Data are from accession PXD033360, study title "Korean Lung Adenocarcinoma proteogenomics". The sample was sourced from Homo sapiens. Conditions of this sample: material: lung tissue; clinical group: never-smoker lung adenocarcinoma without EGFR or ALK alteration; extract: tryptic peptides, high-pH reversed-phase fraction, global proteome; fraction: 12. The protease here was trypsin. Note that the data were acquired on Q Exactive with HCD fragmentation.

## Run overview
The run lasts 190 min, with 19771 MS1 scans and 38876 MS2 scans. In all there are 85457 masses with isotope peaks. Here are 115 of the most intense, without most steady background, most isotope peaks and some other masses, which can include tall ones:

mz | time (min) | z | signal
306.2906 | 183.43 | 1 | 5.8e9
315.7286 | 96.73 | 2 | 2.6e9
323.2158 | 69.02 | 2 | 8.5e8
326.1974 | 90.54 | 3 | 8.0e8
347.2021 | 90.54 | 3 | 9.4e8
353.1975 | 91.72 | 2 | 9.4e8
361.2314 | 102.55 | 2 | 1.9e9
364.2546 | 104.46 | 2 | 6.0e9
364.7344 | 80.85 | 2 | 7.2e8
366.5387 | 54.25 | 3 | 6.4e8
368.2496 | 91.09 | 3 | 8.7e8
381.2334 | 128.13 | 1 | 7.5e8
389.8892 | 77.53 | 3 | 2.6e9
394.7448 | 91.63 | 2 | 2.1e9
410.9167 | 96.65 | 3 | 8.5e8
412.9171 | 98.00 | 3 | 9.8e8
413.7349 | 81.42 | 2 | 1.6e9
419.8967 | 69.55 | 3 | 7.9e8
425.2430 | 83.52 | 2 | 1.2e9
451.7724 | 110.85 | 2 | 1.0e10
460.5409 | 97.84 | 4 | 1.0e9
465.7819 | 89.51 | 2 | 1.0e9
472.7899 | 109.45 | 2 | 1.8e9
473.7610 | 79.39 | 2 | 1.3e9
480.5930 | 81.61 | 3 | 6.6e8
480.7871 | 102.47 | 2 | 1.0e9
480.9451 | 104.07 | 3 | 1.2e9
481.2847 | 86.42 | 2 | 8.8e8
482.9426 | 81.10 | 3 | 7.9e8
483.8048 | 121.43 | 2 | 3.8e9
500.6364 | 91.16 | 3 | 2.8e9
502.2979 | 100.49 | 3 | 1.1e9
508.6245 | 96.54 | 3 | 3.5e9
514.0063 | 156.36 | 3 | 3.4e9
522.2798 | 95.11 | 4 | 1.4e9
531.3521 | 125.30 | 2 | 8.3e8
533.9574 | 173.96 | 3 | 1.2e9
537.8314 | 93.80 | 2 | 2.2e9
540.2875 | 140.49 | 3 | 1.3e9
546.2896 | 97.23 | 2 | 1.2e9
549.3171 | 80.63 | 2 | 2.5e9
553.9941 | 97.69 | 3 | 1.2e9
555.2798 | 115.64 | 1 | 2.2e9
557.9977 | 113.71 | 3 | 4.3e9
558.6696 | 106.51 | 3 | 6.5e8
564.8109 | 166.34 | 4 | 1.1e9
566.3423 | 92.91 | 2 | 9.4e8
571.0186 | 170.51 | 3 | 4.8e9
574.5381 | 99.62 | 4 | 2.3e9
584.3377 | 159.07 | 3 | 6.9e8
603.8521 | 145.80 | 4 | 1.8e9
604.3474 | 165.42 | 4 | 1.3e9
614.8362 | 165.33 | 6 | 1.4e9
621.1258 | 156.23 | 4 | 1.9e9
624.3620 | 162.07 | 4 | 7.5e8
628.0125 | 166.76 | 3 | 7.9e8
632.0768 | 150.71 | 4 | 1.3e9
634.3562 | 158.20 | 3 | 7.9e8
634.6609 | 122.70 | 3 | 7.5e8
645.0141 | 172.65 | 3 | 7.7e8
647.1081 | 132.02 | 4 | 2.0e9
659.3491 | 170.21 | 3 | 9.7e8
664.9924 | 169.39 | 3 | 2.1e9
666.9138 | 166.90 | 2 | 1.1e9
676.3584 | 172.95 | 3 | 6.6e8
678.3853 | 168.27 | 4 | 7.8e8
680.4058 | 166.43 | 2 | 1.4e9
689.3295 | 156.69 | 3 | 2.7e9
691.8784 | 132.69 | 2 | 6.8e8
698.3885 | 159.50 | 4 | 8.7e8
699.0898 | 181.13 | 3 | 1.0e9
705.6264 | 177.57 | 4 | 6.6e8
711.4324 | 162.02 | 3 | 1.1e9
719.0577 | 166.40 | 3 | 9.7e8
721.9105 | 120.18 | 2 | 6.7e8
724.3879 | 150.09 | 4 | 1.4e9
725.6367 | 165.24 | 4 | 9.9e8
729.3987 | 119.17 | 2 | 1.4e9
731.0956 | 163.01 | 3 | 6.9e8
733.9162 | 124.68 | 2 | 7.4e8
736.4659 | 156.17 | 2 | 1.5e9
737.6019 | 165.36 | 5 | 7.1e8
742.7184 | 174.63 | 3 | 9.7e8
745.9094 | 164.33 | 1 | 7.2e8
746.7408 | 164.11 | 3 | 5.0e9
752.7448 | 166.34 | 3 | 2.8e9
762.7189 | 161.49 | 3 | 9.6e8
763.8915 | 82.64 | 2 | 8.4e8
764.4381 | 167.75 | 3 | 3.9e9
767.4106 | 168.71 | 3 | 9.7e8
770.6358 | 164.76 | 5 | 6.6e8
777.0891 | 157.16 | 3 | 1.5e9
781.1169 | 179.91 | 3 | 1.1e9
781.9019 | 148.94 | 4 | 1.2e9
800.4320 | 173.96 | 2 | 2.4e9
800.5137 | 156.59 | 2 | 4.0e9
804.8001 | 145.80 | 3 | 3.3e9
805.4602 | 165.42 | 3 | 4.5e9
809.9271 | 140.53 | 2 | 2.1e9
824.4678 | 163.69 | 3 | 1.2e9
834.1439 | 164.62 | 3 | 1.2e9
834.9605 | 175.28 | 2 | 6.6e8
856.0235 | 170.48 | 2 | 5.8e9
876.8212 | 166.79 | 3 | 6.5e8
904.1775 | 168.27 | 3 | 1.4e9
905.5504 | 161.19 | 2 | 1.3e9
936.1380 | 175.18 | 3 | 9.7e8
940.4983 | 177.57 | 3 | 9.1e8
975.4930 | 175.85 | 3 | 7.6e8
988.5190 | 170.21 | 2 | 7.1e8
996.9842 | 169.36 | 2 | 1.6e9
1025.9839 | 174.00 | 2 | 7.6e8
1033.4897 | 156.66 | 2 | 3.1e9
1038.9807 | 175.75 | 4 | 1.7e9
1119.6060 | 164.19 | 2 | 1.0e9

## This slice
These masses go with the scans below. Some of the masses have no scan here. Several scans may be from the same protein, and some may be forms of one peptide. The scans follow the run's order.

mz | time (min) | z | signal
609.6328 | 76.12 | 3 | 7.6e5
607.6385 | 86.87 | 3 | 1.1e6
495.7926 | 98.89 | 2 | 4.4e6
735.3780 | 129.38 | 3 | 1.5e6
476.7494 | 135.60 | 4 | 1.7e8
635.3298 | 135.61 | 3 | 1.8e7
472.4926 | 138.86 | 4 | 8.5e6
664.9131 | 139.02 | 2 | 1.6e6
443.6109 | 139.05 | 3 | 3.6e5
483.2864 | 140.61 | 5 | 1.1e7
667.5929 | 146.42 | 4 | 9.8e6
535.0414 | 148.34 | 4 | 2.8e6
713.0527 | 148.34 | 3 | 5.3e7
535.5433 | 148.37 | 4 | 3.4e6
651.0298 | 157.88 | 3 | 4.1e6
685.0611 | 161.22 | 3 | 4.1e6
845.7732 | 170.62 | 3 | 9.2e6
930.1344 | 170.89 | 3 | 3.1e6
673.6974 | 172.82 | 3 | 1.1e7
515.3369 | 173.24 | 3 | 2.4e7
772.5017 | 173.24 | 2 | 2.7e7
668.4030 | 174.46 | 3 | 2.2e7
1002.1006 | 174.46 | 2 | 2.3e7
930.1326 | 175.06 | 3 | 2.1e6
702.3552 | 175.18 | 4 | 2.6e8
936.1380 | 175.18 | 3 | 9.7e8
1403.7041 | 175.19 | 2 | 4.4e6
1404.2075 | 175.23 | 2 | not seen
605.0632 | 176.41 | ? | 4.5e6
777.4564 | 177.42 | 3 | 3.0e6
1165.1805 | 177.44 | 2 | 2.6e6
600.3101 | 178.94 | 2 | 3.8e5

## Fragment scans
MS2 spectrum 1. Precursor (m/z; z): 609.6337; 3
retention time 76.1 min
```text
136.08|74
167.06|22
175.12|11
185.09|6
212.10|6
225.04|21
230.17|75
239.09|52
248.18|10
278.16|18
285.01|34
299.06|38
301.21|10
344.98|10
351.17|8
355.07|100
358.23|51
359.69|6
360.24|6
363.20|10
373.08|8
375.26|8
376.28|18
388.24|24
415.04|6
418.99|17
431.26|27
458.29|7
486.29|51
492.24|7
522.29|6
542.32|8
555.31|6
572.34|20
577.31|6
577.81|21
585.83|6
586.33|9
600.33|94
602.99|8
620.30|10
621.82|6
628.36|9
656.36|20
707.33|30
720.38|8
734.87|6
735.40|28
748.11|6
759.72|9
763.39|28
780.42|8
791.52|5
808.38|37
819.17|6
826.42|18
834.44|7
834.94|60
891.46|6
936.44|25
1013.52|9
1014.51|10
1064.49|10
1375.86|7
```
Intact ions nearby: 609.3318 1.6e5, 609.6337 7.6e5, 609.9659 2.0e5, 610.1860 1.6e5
Annotation: imm(Y) at 136.08, y1 at 175.12, tag ion at 230.17, b1 at 358.23, y3 at 363.20, a2 at 458.29, b2 at 486.29, y4 at 492.24, a3 at 572.34, b3 at 600.33, y5 at 620.30, y6 at 707.33, a4 at 735.40, b4 at 763.39, y7 at 808.38, b5 at 891.46, y8 at 936.44, y9 at 1064.49
Ranking:
1. [TMT6plex]-QQNYQQTSQETSR, 0.99

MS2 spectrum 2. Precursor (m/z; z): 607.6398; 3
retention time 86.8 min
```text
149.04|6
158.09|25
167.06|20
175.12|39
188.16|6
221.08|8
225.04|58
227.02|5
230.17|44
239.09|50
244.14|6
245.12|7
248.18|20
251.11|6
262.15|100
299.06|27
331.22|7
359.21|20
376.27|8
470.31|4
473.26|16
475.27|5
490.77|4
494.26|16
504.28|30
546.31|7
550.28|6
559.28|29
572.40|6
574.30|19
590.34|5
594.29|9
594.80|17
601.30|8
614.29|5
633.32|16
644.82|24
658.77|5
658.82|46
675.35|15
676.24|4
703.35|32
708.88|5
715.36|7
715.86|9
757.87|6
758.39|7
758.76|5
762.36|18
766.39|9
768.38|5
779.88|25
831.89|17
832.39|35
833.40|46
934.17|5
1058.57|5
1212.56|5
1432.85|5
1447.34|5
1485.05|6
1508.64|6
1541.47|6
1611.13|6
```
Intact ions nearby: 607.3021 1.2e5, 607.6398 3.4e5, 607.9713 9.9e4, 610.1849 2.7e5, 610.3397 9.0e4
Annotation: y1-NH3 at 158.09, y1 at 175.12, tag ion at 230.17, y2-H2O at 244.14, y2-NH3 at 245.12, y2 at 262.15, a1 at 331.22, b1 at 359.21, b2 at 473.26, b6 2+ at 494.26, y4 at 504.28, a3 at 546.31, y9-H2O 2+ at 550.28, y9 2+ at 559.28, b3 at 574.30, b8 2+ at 594.29, b8 2+ M+1 at 594.80, parent-H2O 3+ at 601.30, y5 at 633.32, b9 2+ at 658.82, a4 at 675.35, b4 at 703.35, b10 2+ at 715.36, b10 2+ M+1 at 715.86, y6 at 762.36, b11 2+ at 779.88, y7 at 833.40
Ranking:
1. [TMT6plex]-ENTEQRAEEIESR at M+1, 0.99

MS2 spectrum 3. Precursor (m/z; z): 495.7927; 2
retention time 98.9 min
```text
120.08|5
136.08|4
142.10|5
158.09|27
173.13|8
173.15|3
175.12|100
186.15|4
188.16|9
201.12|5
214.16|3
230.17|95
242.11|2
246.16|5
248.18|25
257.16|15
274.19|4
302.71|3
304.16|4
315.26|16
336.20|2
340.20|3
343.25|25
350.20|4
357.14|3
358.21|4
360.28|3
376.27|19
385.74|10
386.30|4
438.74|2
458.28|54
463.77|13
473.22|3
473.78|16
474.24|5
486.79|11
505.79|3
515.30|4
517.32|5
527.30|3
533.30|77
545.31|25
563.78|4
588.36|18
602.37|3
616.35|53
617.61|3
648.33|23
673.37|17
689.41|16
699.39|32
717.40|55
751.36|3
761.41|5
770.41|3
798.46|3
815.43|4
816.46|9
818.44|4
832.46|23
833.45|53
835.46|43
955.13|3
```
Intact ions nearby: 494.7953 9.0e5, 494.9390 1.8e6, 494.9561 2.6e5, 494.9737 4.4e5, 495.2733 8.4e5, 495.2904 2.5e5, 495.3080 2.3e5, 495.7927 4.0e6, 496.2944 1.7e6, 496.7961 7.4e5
Annotation: y1-NH3 at 158.09, internal-TV-CO at 173.13, y1 at 175.12, internal-TV at 201.12, tag ion at 230.17, y2-NH3 at 257.16, y2 at 274.19, a1 at 315.26, b1 at 343.25, y3-NH3 at 358.21, b2 at 458.28, parent-H2O 2+ at 486.79, y5-H2O at 515.30, a3 at 517.32, b3-H2O at 527.30, y5 at 533.30, b3 at 545.31, a4 at 588.36, b4 at 616.35, y6 at 648.33, b5-H2O at 699.39, b5 at 717.40, b6-H2O at 798.46, b6 at 816.46
Ranking:
1. [TMT6plex]-LDSATVR, 0.99

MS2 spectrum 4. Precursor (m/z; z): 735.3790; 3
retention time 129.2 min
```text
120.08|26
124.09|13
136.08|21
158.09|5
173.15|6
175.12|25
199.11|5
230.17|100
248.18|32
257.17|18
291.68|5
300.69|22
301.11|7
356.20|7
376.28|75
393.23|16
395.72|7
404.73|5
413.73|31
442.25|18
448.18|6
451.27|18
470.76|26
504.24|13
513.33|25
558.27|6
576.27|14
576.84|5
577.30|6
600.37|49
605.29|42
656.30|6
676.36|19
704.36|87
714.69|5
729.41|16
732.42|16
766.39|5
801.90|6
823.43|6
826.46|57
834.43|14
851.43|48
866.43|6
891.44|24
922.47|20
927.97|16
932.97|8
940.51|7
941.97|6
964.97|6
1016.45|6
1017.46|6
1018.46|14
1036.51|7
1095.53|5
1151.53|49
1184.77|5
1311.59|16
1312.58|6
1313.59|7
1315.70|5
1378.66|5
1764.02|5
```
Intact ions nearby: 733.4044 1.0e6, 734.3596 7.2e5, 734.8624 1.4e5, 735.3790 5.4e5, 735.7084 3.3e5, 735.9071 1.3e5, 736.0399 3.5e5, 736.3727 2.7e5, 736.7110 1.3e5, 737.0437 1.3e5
Annotation: imm(F) at 120.08, tag ion at 230.17, y2 2+ at 257.17, y3-H2O 2+ at 291.68, y3 2+ at 300.69, internal-AND at 301.11, y4-H2O 2+ at 356.20, y1 at 376.28, y5-H2O 2+ at 404.73, y5 2+ at 413.73, internal-FAND at 448.18, y6 2+ at 470.76, b2 at 504.24, y2 at 513.33, a3 at 577.30, y3 at 600.37, b3 at 605.29, a4 at 676.36, b4 at 704.36, y4 at 729.41, a5 at 823.43, y5 at 826.46, b5 at 851.43, b6 at 922.47, y6 at 940.51, b7 at 1036.51, b8 at 1151.53, b10 at 1378.66
Ranking:
1. [TMT6plex]-NC[Carbamidomethyl]TVFANDLNPESHK[TMT6plex], 0.99

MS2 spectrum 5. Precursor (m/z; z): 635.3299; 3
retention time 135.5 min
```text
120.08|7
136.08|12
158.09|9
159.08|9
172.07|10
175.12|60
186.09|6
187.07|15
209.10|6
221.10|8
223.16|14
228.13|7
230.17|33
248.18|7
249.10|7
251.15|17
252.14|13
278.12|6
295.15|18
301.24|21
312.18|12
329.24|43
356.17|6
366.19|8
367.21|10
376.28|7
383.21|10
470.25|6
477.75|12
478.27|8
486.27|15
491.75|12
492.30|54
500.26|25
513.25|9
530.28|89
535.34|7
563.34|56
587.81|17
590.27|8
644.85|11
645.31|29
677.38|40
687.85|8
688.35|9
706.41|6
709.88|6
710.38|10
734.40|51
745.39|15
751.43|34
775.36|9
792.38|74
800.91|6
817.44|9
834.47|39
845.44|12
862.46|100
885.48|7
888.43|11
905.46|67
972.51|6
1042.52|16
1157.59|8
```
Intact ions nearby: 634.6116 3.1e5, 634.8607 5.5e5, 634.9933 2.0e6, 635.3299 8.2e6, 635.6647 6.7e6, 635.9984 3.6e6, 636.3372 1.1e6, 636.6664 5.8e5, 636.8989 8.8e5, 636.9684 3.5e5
Annotation: imm(F) at 120.08, imm(Y) at 136.08, y1-NH3 at 158.09, internal-NG at 172.07, y1 at 175.12, internal-AN at 186.09, internal-AH at 209.10, internal-HL-CO at 223.16, tag ion at 230.17, internal-HL at 251.15, y2-NH3 at 295.15, a1 at 301.24, y2 at 312.18, b1 at 329.24, internal-FAH at 356.17, y3-NH3 at 366.19, y3 at 383.21, b7-NH3 2+ at 491.75, b2 at 492.30, b7 2+ at 500.26, y4-NH3 at 513.25, y4 at 530.28, a3 at 535.34, b3 at 563.34, y5 at 645.31, b4 at 677.38, b10 2+ at 687.85, b10 2+ M+1 at 688.35, a5 at 706.41, b5 at 734.40, y6-NH3 at 775.36, y6 at 792.38, a6 at 834.47, b6-NH3 at 845.44, b6 at 862.46, y7-NH3 at 888.43, y7 at 905.46, y8 at 1042.52
Ranking:
1. [TMT6plex]-VYANGQHLFDFAHR, 0.99

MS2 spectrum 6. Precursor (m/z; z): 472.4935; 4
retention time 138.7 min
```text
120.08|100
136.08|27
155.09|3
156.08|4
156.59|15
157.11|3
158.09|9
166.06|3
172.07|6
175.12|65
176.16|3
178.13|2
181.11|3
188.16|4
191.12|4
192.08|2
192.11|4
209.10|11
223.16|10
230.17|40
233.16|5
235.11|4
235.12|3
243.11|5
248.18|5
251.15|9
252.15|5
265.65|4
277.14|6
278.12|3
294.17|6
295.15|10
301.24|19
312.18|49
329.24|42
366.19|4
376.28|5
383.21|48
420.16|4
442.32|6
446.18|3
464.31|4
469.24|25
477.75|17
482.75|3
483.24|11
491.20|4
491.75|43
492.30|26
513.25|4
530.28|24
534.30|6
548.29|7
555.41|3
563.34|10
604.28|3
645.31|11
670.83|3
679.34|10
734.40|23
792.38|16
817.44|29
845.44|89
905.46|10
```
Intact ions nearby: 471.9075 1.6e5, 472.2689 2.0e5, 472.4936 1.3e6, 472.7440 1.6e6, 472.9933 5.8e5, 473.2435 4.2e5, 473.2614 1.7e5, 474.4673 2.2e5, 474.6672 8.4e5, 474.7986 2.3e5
Against scan 5, the neutral mass is about 17.02 Da lighter. Recurring here: that scan's b5, y1, y2, y3, y4, y5, y6 and y7. Moved by the same mass, divided by the ion's charge: scan 5's b6 to 845.44, b7 2+ to 491.75, b10 2+ to 679.34.
Annotation: imm(F) at 120.08, imm(Y) at 136.08, y2 2+ at 156.59, y1-H2O at 157.11, y1-NH3 at 158.09, internal-NG at 172.07, y1 at 175.12, internal-AH-CO at 181.11, y3 2+ at 192.11, internal-AH at 209.10, internal-HL-CO at 223.16, tag ion at 230.17, internal-YA at 235.11, internal-ANG at 243.11, internal-HL at 251.15, y4 2+ at 265.65, y2-H2O at 294.17, y2-NH3 at 295.15, a1 at 301.24, y2 at 312.18, b1 at 329.24, y3-NH3 at 366.19, y3 at 383.21, internal-NGQ[Ammonia-loss]H at 420.16, a2 at 464.31, b7-H2O 2+ at 482.75, b7-NH3 2+ at 483.24, b7 2+ at 491.75, b2 at 492.30, internal-HLFD at 513.25, y4 at 530.28, b8 2+ at 548.29, b3 at 563.34, y5 at 645.31, b10-NH3 2+ at 670.83, b10 2+ at 679.34, b5 at 734.40, y6 at 792.38, a6 at 817.44, b6 at 845.44, y7 at 905.46
Ranking:
1. [TMT6plex]-VYANGQ[Ammonia-loss]HLFDFAHR, 0.70

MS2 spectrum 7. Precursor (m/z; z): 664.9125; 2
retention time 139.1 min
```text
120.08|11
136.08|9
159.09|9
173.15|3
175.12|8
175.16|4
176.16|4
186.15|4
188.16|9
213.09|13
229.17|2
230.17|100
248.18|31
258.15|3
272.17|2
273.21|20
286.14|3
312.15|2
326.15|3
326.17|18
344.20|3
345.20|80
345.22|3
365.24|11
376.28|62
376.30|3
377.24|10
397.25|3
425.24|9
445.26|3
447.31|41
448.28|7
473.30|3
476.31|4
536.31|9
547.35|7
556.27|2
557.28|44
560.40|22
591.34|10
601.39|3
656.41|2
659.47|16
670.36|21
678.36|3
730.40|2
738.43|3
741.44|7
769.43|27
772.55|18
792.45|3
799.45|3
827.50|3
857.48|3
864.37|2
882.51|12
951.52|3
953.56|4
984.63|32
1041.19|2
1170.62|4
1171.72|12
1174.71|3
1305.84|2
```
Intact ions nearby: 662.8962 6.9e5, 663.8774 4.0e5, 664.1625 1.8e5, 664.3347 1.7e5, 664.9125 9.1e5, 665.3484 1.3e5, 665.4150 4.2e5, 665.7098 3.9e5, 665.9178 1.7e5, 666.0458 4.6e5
Annotation: internal-PN[Deamidated] at 213.09, tag ion at 230.17, internal-PN[Deamidated]I at 326.17, b1 at 345.20, y1 at 376.28, internal-PN[Deamidated]IV at 425.24, y2 at 447.31, b3 at 557.28, y3 at 560.40, y4 at 659.47, b4 at 670.36, b5 at 769.43, y5 at 772.55, b6 at 882.51, b7 at 953.56, y7 at 984.63
Ranking:
1. [TMT6plex]-DPN[Deamidated]IVIAK[TMT6plex], 0.98

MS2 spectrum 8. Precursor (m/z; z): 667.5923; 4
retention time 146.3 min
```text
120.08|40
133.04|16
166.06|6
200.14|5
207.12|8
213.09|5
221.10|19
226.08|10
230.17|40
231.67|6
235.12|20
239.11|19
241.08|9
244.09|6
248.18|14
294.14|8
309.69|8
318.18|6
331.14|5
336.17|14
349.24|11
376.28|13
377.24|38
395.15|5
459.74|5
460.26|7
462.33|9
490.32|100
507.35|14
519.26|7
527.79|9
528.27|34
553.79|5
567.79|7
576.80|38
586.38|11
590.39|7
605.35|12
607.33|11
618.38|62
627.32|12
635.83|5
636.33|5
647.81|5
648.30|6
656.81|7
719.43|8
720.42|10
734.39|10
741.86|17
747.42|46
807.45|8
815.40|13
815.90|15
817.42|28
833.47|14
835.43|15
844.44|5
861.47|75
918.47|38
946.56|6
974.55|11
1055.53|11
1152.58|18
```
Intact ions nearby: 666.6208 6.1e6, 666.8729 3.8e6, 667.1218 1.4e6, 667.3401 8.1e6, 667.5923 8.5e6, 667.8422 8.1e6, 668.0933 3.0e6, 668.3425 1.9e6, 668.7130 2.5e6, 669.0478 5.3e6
Annotation: imm(F) at 120.08, imm(C(cam)) at 133.04, internal-PH-CO at 207.12, internal-EN-H2O at 226.08, tag ion at 230.17, internal-PH at 235.12, internal-EN at 244.09, internal-IFG at 318.18, internal-GIC[Carbamidomethyl] at 331.14, a1 at 349.24, y1 at 376.28, b1 at 377.24, internal-C[Carbamidomethyl]PH at 395.15, a2 at 462.33, b2 at 490.32, a3 at 590.39, y3 at 605.35, b3 at 618.38, a4 at 719.43, y4 at 734.39, b4 at 747.42, y5-H2O at 817.42, a5 at 833.47, y5 at 835.43, b5-NH3 at 844.44, b5 at 861.47, y6-CH4SO at 918.47, a6 at 946.56, b6 at 974.55, y7-CH4SO at 1055.53, y8-CH4SO at 1152.58
Ranking:
1. [TMT6plex]-FIQENIFGIC[Carbamidomethyl]PHM[Oxidation]TEDNK[TMT6plex], 0.90

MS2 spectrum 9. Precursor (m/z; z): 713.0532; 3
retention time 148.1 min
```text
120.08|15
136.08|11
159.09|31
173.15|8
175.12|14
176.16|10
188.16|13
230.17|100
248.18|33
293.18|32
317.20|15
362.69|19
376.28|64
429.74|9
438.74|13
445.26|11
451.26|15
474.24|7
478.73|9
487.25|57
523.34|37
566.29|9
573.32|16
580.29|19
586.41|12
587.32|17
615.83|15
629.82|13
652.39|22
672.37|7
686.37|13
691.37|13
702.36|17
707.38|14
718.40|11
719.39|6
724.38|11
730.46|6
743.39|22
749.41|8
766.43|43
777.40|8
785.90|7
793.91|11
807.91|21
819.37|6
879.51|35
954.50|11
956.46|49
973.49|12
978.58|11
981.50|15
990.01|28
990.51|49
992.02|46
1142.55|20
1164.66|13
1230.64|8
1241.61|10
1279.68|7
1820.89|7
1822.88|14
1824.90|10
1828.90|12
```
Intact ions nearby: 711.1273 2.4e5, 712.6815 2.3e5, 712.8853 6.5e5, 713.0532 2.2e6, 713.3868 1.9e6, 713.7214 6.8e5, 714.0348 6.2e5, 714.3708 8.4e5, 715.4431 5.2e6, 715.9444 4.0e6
Annotation: imm(F) at 120.08, imm(W) at 159.09, tag ion at 230.17, b1 at 317.20, y1 at 376.28, b5 2+ at 429.74, b2 at 445.26, b6-NH3 2+ at 478.73, b6 2+ at 487.25, y2 at 523.34, b3 at 573.32, b7 2+ at 580.29, b8 2+ at 629.82, y3 at 652.39, b9 2+ at 686.37, b4 at 702.36, parent-NH3 3+ at 707.38, y9 2+ at 718.40, b10 2+ at 743.39, y4-NH3 at 749.41, y4 at 766.43, b11 2+ at 807.91, y5 at 879.51, b6-NH3 at 956.46, b6 at 973.49, y6 at 978.58, b7-NH3 at 1142.55, y7 at 1164.66, b8-NH3 at 1241.61, y8 at 1279.68
Ranking:
1. [TMT6plex]-SQQERDWVLNEFK[TMT6plex], 0.99

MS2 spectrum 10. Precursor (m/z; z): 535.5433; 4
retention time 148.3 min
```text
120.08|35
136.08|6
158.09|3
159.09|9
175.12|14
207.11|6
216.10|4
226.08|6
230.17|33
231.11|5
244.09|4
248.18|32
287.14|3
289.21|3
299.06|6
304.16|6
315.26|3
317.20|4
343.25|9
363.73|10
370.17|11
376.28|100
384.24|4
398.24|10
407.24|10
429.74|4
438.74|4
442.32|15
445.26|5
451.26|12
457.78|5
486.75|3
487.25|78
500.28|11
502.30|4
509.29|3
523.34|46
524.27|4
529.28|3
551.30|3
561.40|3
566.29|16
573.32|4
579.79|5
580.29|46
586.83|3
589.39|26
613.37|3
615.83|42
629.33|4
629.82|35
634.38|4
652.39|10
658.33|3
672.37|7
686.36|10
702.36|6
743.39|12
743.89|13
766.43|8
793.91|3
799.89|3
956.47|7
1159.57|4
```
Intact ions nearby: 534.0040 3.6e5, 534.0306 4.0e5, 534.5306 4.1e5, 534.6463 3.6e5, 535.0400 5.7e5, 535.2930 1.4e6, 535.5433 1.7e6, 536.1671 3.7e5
Annotation: imm(F) at 120.08, imm(W) at 159.09, internal-NE-CO at 216.10, internal-NE-H2O at 226.08, tag ion at 230.17, internal-NE at 244.09, a1 at 289.21, b1 at 317.20, y1 at 376.28, b5 2+ at 429.74, b2 at 445.26, b6 2+ at 487.25, y2 at 523.34, b3 at 573.32, b7 2+ at 580.29, b8 2+ at 629.82, y3-H2O at 634.38, y3 at 652.39, b9 2+ at 686.36, b4 at 702.36, b10 2+ at 743.39, b10 2+ M+1 at 743.89, y4 at 766.43, b6-NH3 at 956.47, b7 at 1159.57
Ranking:
1. [TMT6plex]-SQQERDWVLNEFK[TMT6plex] at M+2, 0.99

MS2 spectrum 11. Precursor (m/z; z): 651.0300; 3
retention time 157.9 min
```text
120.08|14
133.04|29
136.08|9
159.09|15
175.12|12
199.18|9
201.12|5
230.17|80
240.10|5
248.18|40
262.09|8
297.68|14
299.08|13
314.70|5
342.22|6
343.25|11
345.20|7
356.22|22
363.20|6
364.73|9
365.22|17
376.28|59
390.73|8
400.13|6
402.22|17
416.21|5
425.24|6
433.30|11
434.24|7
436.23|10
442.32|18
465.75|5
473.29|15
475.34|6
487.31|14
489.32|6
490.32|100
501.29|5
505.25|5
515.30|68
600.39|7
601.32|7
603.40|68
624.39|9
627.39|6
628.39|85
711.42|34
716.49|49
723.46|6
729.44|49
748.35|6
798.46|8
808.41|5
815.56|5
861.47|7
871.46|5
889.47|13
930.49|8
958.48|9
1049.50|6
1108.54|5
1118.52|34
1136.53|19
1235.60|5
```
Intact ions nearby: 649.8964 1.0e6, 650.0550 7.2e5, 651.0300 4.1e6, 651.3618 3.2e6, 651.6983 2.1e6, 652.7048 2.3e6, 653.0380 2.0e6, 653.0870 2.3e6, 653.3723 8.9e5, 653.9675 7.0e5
Annotation: imm(C(cam)) at 133.04, tag ion at 230.17, internal-TC[Carbamidomethyl] at 262.09, b1 at 345.20, y1 at 376.28, b2 at 402.22, y2-NH3 at 473.29, a3 at 487.31, y2 at 490.32, b3 at 515.30, a4 at 600.39, y3 at 603.40, b4 at 628.39, b5-H2O at 711.42, y4 at 716.49, b5 at 729.44, y5 at 815.56, a6 at 861.47, b6-H2O at 871.46, b6 at 889.47, b7 at 1049.50, b8-H2O at 1118.52, b8 at 1136.53, b9 at 1235.60
Ranking:
1. [TMT6plex]-DGLLTC[Carbamidomethyl]C[Carbamidomethyl]SVLINK[TMT6plex], 0.99

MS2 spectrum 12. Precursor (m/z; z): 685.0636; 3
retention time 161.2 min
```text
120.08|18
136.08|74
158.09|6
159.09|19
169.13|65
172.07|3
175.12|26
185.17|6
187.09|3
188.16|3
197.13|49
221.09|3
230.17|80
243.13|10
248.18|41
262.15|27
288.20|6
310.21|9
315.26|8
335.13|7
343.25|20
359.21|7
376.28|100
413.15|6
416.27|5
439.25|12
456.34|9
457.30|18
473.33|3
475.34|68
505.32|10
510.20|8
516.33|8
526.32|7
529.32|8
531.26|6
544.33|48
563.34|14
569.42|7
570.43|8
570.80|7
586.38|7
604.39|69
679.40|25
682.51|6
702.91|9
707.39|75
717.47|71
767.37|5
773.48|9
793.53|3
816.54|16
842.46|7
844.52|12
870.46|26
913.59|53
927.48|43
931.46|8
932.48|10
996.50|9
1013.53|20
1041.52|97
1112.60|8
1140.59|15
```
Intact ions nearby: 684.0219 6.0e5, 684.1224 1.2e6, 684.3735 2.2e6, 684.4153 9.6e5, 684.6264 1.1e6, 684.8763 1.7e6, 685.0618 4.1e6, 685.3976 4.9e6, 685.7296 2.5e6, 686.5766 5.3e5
Annotation: imm(Y) at 136.08, internal-VP-CO at 169.13, internal-GN at 172.07, internal-VP at 197.13, internal-YG at 221.09, tag ion at 230.17, internal-IE at 243.13, internal-PVI at 310.21, a1 at 315.26, internal-YGN at 335.13, b1 at 343.25, y1 at 376.28, internal-PVIE at 439.25, b2 at 457.30, y2 at 475.34, a3 at 516.33, b3-H2O at 526.32, b3 at 544.33, y3-H2O at 586.38, y3 at 604.39, a4 at 679.40, b4 at 707.39, y4 at 717.47, y5 at 816.54, a5 at 842.46, b5 at 870.46, y6 at 913.59, b6 at 927.48, a7 at 1013.53, b7 at 1041.52, a8 at 1112.60, b8 at 1140.59
Ranking:
1. [TMT6plex]-LNSYYGNVPVIEVK[TMT6plex], 0.99

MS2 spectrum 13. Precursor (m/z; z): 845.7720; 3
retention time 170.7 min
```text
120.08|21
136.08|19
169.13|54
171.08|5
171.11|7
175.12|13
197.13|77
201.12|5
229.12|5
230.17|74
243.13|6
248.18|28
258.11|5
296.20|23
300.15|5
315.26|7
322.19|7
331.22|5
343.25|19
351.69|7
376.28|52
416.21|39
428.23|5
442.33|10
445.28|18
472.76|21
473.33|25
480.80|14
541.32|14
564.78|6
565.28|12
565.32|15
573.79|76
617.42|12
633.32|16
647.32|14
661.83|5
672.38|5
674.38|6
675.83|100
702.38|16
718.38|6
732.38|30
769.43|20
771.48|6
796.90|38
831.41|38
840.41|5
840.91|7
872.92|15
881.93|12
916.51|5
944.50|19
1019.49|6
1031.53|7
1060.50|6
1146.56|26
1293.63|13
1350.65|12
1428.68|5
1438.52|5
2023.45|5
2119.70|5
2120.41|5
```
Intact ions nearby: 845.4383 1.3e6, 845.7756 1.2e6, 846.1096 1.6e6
Annotation: imm(F) at 120.08, internal-PV-CO at 169.13, y2-H2O at 171.11, internal-PV at 197.13, internal-LS at 201.12, tag ion at 230.17, internal-EL at 243.13, internal-AGE at 258.11, internal-PVV at 296.20, internal-GLE at 300.15, b1 at 331.22, b4 2+ at 351.69, b5 2+ at 416.21, b6 2+ at 472.76, b8-H2O 2+ at 564.78, b3 at 565.32, b8 2+ at 573.79, b9 2+ at 647.32, a4 at 674.38, b10 2+ at 675.83, b4 at 702.38, b11 2+ at 732.38, b12 2+ at 796.90, b5 at 831.41, b13 2+ at 840.41, b13 2+ M+1 at 840.91, b14-H2O 2+ at 881.93, a6 at 916.51, b6 at 944.50, b17 2+ at 1019.49, b7 at 1031.53, b8 at 1146.56, b9 at 1293.63, b10 at 1350.65
Ranking:
1. [TMT6plex]-TFSHELSDFGLESTAGEIPVVA, 0.90

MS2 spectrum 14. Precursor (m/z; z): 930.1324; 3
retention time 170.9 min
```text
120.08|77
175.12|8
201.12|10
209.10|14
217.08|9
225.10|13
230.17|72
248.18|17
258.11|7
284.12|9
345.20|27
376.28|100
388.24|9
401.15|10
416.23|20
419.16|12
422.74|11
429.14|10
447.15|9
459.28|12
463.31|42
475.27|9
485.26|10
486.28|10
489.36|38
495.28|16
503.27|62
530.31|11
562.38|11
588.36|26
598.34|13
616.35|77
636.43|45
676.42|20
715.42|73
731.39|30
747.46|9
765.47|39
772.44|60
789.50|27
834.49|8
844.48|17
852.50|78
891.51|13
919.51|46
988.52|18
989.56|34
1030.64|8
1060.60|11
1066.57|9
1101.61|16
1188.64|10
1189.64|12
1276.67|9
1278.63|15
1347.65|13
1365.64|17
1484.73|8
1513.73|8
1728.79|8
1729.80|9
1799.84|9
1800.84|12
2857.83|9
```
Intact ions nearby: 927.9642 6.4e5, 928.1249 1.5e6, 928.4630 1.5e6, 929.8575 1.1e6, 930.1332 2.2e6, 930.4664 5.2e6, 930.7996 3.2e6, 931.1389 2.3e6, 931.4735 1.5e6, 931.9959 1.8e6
Annotation: imm(F) at 120.08, internal-SI at 201.12, internal-AH at 209.10, internal-SE at 217.08, internal-HS at 225.10, tag ion at 230.17, b1 at 345.20, y1 at 376.28, a2 at 388.24, b2 at 416.23, internal-FD[Dehydrated]DS at 447.15, a3 at 475.27, b3-H2O at 485.26, y6-H2O 2+ at 486.28, y2 at 489.36, y6 2+ at 495.28, b3 at 503.27, a4 at 588.36, b4-H2O at 598.34, b4 at 616.35, y3 at 636.43, b5 at 715.42, y4-H2O at 747.46, y4 at 765.47, b6 at 772.44, y5-H2O at 834.49, y5 at 852.50, a7 at 891.51, b7 at 919.51, y6 at 989.56, y7 at 1060.60, b8 at 1066.57, y8 at 1189.64, y9 at 1276.67, b10 at 1278.63, b11-H2O at 1347.65, b11 at 1365.64, b14 at 1728.79, b14 M+1 at 1729.80, b15 at 1799.84, b15 M+1 at 1800.84
Ranking:
1. [TMT6plex]-DASIVGFFD[Dehydrated]DSFSEAHSEFLK[TMT6plex], 0.40
2. [TMT6plex]-DASIVGFFDD[Dehydrated]SFSEAHSEFLK[TMT6plex], 0.40
The doubt is over which residue is modified.

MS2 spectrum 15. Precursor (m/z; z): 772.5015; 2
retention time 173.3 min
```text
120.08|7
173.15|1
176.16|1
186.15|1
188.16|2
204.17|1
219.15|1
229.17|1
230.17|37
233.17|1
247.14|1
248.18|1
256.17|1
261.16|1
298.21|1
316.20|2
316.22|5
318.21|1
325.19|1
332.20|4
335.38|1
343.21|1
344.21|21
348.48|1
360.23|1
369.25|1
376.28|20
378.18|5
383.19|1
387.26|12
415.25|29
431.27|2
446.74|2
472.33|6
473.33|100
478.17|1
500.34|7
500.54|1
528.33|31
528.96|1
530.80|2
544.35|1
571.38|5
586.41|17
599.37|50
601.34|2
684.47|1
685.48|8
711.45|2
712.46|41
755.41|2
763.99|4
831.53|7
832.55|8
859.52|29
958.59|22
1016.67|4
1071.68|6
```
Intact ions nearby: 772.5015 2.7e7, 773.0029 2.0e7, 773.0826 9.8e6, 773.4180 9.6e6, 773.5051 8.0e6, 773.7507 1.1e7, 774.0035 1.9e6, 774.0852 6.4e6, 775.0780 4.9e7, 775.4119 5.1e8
Annotation: imm(F) at 120.08, internal-FV-CO at 219.15, tag ion at 230.17, internal-LF-CO at 233.17, internal-FV at 247.14, internal-ALA at 256.17, internal-LF at 261.16, internal-LAL at 298.21, a1 at 316.22, internal-ALF at 332.20, b1 at 344.21, internal-LFV at 360.23, internal-ALAL at 369.25, y1 at 376.28, a2 at 387.26, b2 at 415.25, internal-ALFV at 431.27, y2 at 473.33, a3 at 500.34, b3 at 528.33, a4 at 571.38, y3 at 586.41, b4 at 599.37, y4 at 685.48, b5 at 712.46, parent-NH3 2+ at 763.99, a6 at 831.53, y5 at 832.55, b6 at 859.52, b7 at 958.59, y7 at 1016.67, b8 at 1071.68
Ranking:
1. [TMT6plex]-NALALFVLPK[TMT6plex], 0.99

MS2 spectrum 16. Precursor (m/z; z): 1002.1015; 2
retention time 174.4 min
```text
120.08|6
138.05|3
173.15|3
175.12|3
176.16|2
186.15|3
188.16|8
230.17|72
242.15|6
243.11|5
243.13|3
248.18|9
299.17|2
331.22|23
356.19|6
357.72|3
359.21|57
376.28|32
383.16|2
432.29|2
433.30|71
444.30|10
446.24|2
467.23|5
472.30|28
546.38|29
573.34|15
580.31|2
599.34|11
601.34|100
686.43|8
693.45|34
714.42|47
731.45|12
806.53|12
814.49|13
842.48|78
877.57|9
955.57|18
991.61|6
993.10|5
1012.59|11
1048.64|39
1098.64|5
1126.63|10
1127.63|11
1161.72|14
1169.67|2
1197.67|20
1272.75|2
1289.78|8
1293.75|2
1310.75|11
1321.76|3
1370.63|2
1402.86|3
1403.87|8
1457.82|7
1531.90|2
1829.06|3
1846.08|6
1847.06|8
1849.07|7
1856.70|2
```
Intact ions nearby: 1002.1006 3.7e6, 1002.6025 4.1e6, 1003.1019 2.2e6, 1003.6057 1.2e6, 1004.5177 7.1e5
Annotation: imm(F) at 120.08, tag ion at 230.17, internal-LQ at 242.15, internal-GNA at 243.11, internal-LE at 243.13, internal-QIG at 299.17, a1 at 331.22, internal-IGNA at 356.19, b1 at 359.21, y1 at 376.28, y2 at 433.30, a2 at 444.30, internal-NALF at 446.24, b2 at 472.30, y3 at 546.38, a3 at 573.34, b3 at 601.34, a4 at 686.43, y4 at 693.45, b4 at 714.42, y5 at 806.53, y13-NH3 2+ at 814.49, b5 at 842.48, y6 at 877.57, b6 at 955.57, y7 at 991.61, parent-H2O 2+ at 993.10, b7 at 1012.59, y8 at 1048.64, a8 at 1098.64, b8 at 1126.63, b8 M+1 at 1127.63, y9 at 1161.72, a9 at 1169.67, b9 at 1197.67, y10-NH3 at 1272.75, y10 at 1289.78, b10 at 1310.75, y11 at 1402.86, b11 at 1457.82, y12 at 1531.90
Ranking:
1. [TMT6plex]-ELELQIGNALFIGK[TMT6plex], 0.99

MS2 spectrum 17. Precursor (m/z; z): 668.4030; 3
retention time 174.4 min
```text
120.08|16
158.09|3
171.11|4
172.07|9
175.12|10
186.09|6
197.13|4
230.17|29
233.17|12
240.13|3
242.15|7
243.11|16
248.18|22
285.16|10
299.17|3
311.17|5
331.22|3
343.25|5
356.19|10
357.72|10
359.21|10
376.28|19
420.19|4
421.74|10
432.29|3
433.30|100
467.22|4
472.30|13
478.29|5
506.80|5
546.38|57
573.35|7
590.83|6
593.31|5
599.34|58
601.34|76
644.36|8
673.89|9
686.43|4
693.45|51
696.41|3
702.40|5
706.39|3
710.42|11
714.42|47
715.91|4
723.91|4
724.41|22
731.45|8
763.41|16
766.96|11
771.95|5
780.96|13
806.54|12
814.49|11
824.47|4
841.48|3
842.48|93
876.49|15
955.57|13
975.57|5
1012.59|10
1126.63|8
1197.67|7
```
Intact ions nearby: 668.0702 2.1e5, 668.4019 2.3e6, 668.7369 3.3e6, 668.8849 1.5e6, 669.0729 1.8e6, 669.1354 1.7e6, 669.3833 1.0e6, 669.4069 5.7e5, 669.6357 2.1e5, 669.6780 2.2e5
The same neutral mass as scan 16, at another charge and at about the same time. Shared peaks include scan 16's b7, b8, b9, y1, y2, y3, y4 and y5.
Annotation: imm(F) at 120.08, internal-NA-CO at 158.09, internal-IG at 171.11, internal-GN at 172.07, internal-NA at 186.09, tag ion at 230.17, internal-LQ at 242.15, internal-GNA at 243.11, internal-IGN at 285.16, internal-QIG at 299.17, a1 at 331.22, internal-IGNA at 356.19, b1 at 359.21, y1 at 376.28, y2 at 433.30, b2 at 472.30, y3 at 546.38, a3 at 573.35, b3 at 601.34, a4 at 686.43, y4 at 693.45, b4-H2O at 696.41, b4 at 714.42, y5 at 806.54, y13-NH3 2+ at 814.49, b5-H2O at 824.47, b5 at 842.48, b6 at 955.57, b7 at 1012.59, b8 at 1126.63, b9 at 1197.67
Ranking:
1. [TMT6plex]-ELELQIGNALFIGK[TMT6plex], 0.99

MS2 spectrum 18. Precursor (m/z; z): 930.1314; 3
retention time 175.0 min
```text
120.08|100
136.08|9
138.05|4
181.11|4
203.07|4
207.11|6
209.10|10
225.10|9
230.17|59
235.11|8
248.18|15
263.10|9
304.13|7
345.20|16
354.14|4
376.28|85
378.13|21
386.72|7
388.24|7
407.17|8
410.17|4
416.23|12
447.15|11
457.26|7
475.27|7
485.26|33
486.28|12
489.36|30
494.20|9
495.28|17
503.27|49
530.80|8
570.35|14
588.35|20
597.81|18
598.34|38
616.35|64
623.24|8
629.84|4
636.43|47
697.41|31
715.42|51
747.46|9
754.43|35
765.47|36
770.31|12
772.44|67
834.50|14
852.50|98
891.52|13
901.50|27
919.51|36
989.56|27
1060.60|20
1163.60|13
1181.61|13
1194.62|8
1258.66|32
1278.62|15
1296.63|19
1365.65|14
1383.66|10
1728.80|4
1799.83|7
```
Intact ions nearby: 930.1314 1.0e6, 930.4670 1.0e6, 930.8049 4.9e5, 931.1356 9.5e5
Annotation: imm(F) at 120.08, internal-AH-CO at 181.11, internal-DS at 203.07, internal-SF-CO at 207.11, internal-AH at 209.10, internal-HS at 225.10, tag ion at 230.17, internal-SF at 235.11, internal-FD at 263.10, internal-SFS[Dehydrated] at 304.13, b1 at 345.20, internal-HSE at 354.14, y1 at 376.28, internal-FDD at 378.13, a2 at 388.24, internal-S[Dehydrated]EAH at 407.17, internal-FFD at 410.17, b2 at 416.23, a3 at 475.27, b3-H2O at 485.26, y6-H2O 2+ at 486.28, y2 at 489.36, y6 2+ at 495.28, b3 at 503.27, y7 2+ at 530.80, a4 at 588.35, b4-H2O at 598.34, b4 at 616.35, y9 2+ at 629.84, y3 at 636.43, b5-H2O at 697.41, b5 at 715.42, y4-H2O at 747.46, b6-H2O at 754.43, y4 at 765.47, b6 at 772.44, y5-H2O at 834.50, y5 at 852.50, a7 at 891.52, b7-H2O at 901.50, b7 at 919.51, y6 at 989.56, y7 at 1060.60, b9-H2O at 1163.60, b9 at 1181.61, y9 at 1258.66, b10-H2O at 1278.62, b10 at 1296.63, b11-H2O at 1365.65, b11 at 1383.66, b14 at 1728.80, b15 at 1799.83
Ranking:
1. [TMT6plex]-DASIVGFFDDSFS[Dehydrated]EAHSEFLK[TMT6plex], 0.55
2. [TMT6plex]-DASIVGFFDDSFSE[Dehydrated]AHSEFLK[TMT6plex], 0.35
The doubt is over which residue is modified.

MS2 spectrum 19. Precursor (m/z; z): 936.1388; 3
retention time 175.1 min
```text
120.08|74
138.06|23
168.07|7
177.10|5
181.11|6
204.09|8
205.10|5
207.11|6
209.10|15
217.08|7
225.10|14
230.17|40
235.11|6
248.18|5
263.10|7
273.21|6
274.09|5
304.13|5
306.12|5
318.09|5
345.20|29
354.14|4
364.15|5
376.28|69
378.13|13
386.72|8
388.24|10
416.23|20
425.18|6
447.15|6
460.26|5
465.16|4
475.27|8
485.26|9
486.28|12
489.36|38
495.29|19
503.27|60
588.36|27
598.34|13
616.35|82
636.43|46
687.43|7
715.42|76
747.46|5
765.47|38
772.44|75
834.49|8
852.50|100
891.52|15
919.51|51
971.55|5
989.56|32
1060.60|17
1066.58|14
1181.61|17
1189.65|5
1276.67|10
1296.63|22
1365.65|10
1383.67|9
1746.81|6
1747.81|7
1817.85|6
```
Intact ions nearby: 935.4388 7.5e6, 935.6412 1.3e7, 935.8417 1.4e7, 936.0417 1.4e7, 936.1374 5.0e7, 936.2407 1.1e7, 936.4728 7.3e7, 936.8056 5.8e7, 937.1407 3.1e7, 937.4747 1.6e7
Annotation: imm(F) at 120.08, internal-GF-CO at 177.10, internal-AH-CO at 181.11, internal-GF at 205.10, internal-SF-CO at 207.11, internal-AH at 209.10, internal-SE at 217.08, internal-HS at 225.10, tag ion at 230.17, internal-SF at 235.11, internal-FD at 263.10, internal-DDS at 318.09, b1 at 345.20, internal-HSE at 354.14, internal-FSE at 364.15, y1 at 376.28, internal-FDD at 378.13, a2 at 388.24, b2 at 416.23, internal-SEAH at 425.18, internal-FDDS at 465.16, a3 at 475.27, b3-H2O at 485.26, y6-H2O 2+ at 486.28, y2 at 489.36, y6 2+ at 495.29, b3 at 503.27, a4 at 588.36, b4-H2O at 598.34, b4 at 616.35, y3 at 636.43, a5 at 687.43, b5 at 715.42, y4-H2O at 747.46, y4 at 765.47, b6 at 772.44, y5-H2O at 834.49, y5 at 852.50, a7 at 891.52, b7 at 919.51, y6-H2O at 971.55, y6 at 989.56, y7 at 1060.60, b8 at 1066.58, b9 at 1181.61, y8 at 1189.65, y9 at 1276.67, b10 at 1296.63, b11-H2O at 1365.65, b11 at 1383.67, b14 at 1746.81, b14 M+1 at 1747.81, b15 at 1817.85
Ranking:
1. [TMT6plex]-DASIVGFFDDSFSEAHSEFLK[TMT6plex], 0.99

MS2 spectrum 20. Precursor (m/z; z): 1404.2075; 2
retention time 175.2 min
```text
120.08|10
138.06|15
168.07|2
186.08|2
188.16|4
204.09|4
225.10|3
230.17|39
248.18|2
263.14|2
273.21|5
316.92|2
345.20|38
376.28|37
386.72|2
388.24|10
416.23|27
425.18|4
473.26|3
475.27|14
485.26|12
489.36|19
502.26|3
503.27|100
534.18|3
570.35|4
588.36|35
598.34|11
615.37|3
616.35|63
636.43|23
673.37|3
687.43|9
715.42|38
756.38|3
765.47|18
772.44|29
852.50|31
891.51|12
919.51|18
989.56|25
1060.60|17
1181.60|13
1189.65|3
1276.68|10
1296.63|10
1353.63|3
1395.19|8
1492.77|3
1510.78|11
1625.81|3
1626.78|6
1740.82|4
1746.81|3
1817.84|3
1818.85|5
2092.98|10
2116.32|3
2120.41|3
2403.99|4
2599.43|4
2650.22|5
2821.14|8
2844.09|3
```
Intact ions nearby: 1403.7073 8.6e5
Annotation: imm(F) at 120.08, internal-HS at 225.10, tag ion at 230.17, b1 at 345.20, y1 at 376.28, a2 at 388.24, b2 at 416.23, internal-SEAH at 425.18, a3 at 475.27, b3-H2O at 485.26, y2 at 489.36, b3 at 503.27, a4 at 588.36, b4-H2O at 598.34, b4 at 616.35, y3 at 636.43, a5 at 687.43, b5 at 715.42, y4 at 765.47, b6 at 772.44, y5 at 852.50, a7 at 891.51, b7 at 919.51, y6 at 989.56, y7 at 1060.60, b9 at 1181.60, y8 at 1189.65, y9 at 1276.68, b10 at 1296.63, parent-NH3 2+ at 1395.19, y11-H2O at 1492.77, y11 at 1510.78, y12 at 1625.81, y13 at 1740.82, b14 at 1746.81, b15 at 1817.84, b15 M+1 at 1818.85
Ranking:
1. [TMT6plex]-DASIVGFFDDSFSEAHSEFLK[TMT6plex] at M+1, 0.99

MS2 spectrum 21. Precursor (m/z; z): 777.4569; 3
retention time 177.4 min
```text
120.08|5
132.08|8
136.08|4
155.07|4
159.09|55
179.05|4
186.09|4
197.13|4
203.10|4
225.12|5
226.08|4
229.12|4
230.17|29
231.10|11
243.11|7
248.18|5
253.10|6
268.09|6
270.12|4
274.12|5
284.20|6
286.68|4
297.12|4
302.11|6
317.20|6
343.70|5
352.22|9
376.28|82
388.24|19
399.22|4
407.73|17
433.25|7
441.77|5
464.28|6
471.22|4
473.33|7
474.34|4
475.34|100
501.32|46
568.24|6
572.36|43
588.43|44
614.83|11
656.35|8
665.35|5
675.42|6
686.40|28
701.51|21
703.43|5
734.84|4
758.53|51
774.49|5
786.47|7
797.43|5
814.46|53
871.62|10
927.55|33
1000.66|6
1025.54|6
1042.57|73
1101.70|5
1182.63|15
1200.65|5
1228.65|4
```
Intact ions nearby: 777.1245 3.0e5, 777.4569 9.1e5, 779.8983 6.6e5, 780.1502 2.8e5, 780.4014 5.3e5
Annotation: imm(W) at 159.09, internal-AN at 186.09, internal-TE-CO at 203.10, internal-ID at 229.12, tag ion at 230.17, internal-TE at 231.10, internal-NQ at 243.11, internal-DW-CO at 274.12, internal-IGL at 284.20, internal-DW at 302.11, b1 at 317.20, y1 at 376.28, b2 at 388.24, internal-NQID at 471.22, a3 at 473.33, y2 at 475.34, b3 at 501.32, b4 at 572.36, y3 at 588.43, b5 at 686.40, y4 at 701.51, y5 at 758.53, a6 at 786.47, b6-NH3 at 797.43, b6 at 814.46, y6 at 871.62, b7 at 927.55, y7 at 1000.66, b8-NH3 at 1025.54, b8 at 1042.57, y8 at 1101.70, b9 at 1228.65
Ranking:
1. [TMT6plex]-SALANQIDWTEIGLIVK[TMT6plex] at M+1, 0.99

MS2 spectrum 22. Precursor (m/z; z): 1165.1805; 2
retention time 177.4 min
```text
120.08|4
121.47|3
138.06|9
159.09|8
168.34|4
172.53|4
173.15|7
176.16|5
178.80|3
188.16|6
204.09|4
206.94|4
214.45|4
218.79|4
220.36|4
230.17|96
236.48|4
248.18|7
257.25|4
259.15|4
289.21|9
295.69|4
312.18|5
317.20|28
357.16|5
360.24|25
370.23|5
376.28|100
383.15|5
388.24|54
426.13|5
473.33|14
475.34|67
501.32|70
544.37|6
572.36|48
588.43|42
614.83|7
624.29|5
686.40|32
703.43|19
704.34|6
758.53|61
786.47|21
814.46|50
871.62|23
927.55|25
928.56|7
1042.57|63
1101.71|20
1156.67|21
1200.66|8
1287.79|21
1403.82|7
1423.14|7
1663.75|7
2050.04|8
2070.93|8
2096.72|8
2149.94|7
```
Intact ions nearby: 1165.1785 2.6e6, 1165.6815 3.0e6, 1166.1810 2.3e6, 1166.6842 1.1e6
Annotation: imm(W) at 159.09, tag ion at 230.17, a1 at 289.21, b1 at 317.20, a2 at 360.24, b2-H2O at 370.23, y1 at 376.28, b2 at 388.24, a3 at 473.33, y2 at 475.34, b3 at 501.32, a4 at 544.37, b4 at 572.36, y3 at 588.43, b5 at 686.40, y5 at 758.53, a6 at 786.47, b6 at 814.46, y6 at 871.62, b7 at 927.55, b8 at 1042.57, y8 at 1101.71, parent-NH3 2+ at 1156.67, y9 at 1287.79
Ranking:
1. [TMT6plex]-SALANQIDWTEIGLIVK[TMT6plex], 0.99

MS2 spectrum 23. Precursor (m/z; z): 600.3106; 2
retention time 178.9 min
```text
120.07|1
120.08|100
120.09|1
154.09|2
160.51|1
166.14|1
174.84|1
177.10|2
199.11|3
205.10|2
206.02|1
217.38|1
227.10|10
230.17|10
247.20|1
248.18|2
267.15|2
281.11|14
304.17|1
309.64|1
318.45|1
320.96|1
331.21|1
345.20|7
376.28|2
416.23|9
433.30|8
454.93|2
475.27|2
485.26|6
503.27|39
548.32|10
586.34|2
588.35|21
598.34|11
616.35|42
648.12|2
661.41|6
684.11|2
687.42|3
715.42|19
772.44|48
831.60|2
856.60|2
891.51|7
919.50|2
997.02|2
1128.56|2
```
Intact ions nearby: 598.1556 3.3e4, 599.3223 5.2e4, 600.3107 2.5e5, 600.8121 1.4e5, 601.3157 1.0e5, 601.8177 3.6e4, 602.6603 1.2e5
Against scan 19, this peptide measures about 1606.79 Da lighter. Recurring here: scan 19's b1, b2, b3, b4, b5, b6 and b7.
Annotation: imm(F) at 120.08, internal-GF-CO at 177.10, internal-GF at 205.10, tag ion at 230.17, y2 at 281.11, internal-VGF at 304.17, b1 at 345.20, b2 at 416.23, a3 at 475.27, b3-H2O at 485.26, b3 at 503.27, a4 at 588.35, b4-H2O at 598.34, b4 at 616.35, a5 at 687.42, b5 at 715.42, b6 at 772.44, a7 at 891.51, b7 at 919.50
Ranking:
1. [TMT6plex]-DASIVGFFD, 0.99

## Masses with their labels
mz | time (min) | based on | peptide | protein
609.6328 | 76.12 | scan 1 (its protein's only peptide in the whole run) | [TMT6plex]-QQNYQQTSQETSR | RAI1 (rests on one peptide)
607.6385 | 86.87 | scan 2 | [TMT6plex]-ENTEQRAEEIESR at M+1 | PPFIA1
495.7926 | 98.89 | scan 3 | [TMT6plex]-LDSATVR | PPFIA1
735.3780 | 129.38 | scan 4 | [TMT6plex]-NC[Carbamidomethyl]TVFANDLNPESHK[TMT6plex] | TRMT5
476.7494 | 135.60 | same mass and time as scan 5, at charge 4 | [TMT6plex]-VYANGQHLFDFAHR | LGALS4
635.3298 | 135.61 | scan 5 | [TMT6plex]-VYANGQHLFDFAHR | LGALS4
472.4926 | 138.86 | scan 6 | [TMT6plex]-VYANGQ[Ammonia-loss]HLFDFAHR (uncertain) | LGALS4, if the peptide is right
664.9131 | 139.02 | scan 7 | [TMT6plex]-DPN[Deamidated]IVIAK[TMT6plex] | PDIA3
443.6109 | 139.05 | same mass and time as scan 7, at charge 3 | [TMT6plex]-DPN[Deamidated]IVIAK[TMT6plex] | PDIA3
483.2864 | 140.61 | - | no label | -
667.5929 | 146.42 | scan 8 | [TMT6plex]-FIQENIFGIC[Carbamidomethyl]PHM[Oxidation]TEDNK[TMT6plex] | PDIA3
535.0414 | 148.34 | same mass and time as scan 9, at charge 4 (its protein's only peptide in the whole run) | [TMT6plex]-SQQERDWVLNEFK[TMT6plex] | DDX5 (rests on one peptide)
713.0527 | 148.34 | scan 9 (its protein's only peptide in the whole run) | [TMT6plex]-SQQERDWVLNEFK[TMT6plex] | DDX5 (rests on one peptide)
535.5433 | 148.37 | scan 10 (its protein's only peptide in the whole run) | [TMT6plex]-SQQERDWVLNEFK[TMT6plex] at M+2 | DDX5 (rests on one peptide)
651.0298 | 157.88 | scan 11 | [TMT6plex]-DGLLTC[Carbamidomethyl]C[Carbamidomethyl]SVLINK[TMT6plex] | DDAH1
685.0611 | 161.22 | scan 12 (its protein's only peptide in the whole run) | [TMT6plex]-LNSYYGNVPVIEVK[TMT6plex] | DHX32 (rests on one peptide)
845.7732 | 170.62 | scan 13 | [TMT6plex]-TFSHELSDFGLESTAGEIPVVA | PDIA3
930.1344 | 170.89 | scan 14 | [TMT6plex]-DASIVGFFD[Dehydrated]DSFSEAHSEFLK[TMT6plex] (site uncertain) | PDIA3
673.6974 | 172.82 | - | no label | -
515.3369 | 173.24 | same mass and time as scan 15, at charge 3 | [TMT6plex]-NALALFVLPK[TMT6plex] | SERPINA7
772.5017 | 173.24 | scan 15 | [TMT6plex]-NALALFVLPK[TMT6plex] | SERPINA7
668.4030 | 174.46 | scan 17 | [TMT6plex]-ELELQIGNALFIGK[TMT6plex] | SERPINA7
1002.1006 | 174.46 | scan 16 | [TMT6plex]-ELELQIGNALFIGK[TMT6plex] | SERPINA7
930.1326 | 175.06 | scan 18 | [TMT6plex]-DASIVGFFDDSFS[Dehydrated]EAHSEFLK[TMT6plex] (site uncertain) | PDIA3
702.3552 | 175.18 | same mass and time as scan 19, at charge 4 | [TMT6plex]-DASIVGFFDDSFSEAHSEFLK[TMT6plex] | PDIA3
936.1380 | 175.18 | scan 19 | [TMT6plex]-DASIVGFFDDSFSEAHSEFLK[TMT6plex] | PDIA3
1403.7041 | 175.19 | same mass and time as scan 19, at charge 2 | [TMT6plex]-DASIVGFFDDSFSEAHSEFLK[TMT6plex] | PDIA3
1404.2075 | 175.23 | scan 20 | [TMT6plex]-DASIVGFFDDSFSEAHSEFLK[TMT6plex] at M+1 | PDIA3
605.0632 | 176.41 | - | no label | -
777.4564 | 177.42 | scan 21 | [TMT6plex]-SALANQIDWTEIGLIVK[TMT6plex] at M+1 | NEMF
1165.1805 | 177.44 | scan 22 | [TMT6plex]-SALANQIDWTEIGLIVK[TMT6plex] | NEMF
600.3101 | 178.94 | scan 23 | [TMT6plex]-DASIVGFFD | PDIA3

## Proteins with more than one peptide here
- Scans 2 and 3: 2 peptides of Liprin-alpha-1 (PPFIA1, Q13136). These scans cover residues 651-663 and 1192-1198 of its 1202 residues.
- Scans 7, 8, 13, 14, 18, 19, 20 and 23: 5 peptides of Protein disulfide-isomerase A3 (PDIA3, P30101). These scans cover residues 153-173, 235-252, 306-327 and 426-433 of its 505 residues.
- Scans 15, 16 and 17: 2 peptides of Thyroxine-binding globulin (SERPINA7, P05543). These scans cover residues 125-138 and 264-273 of its 415 residues.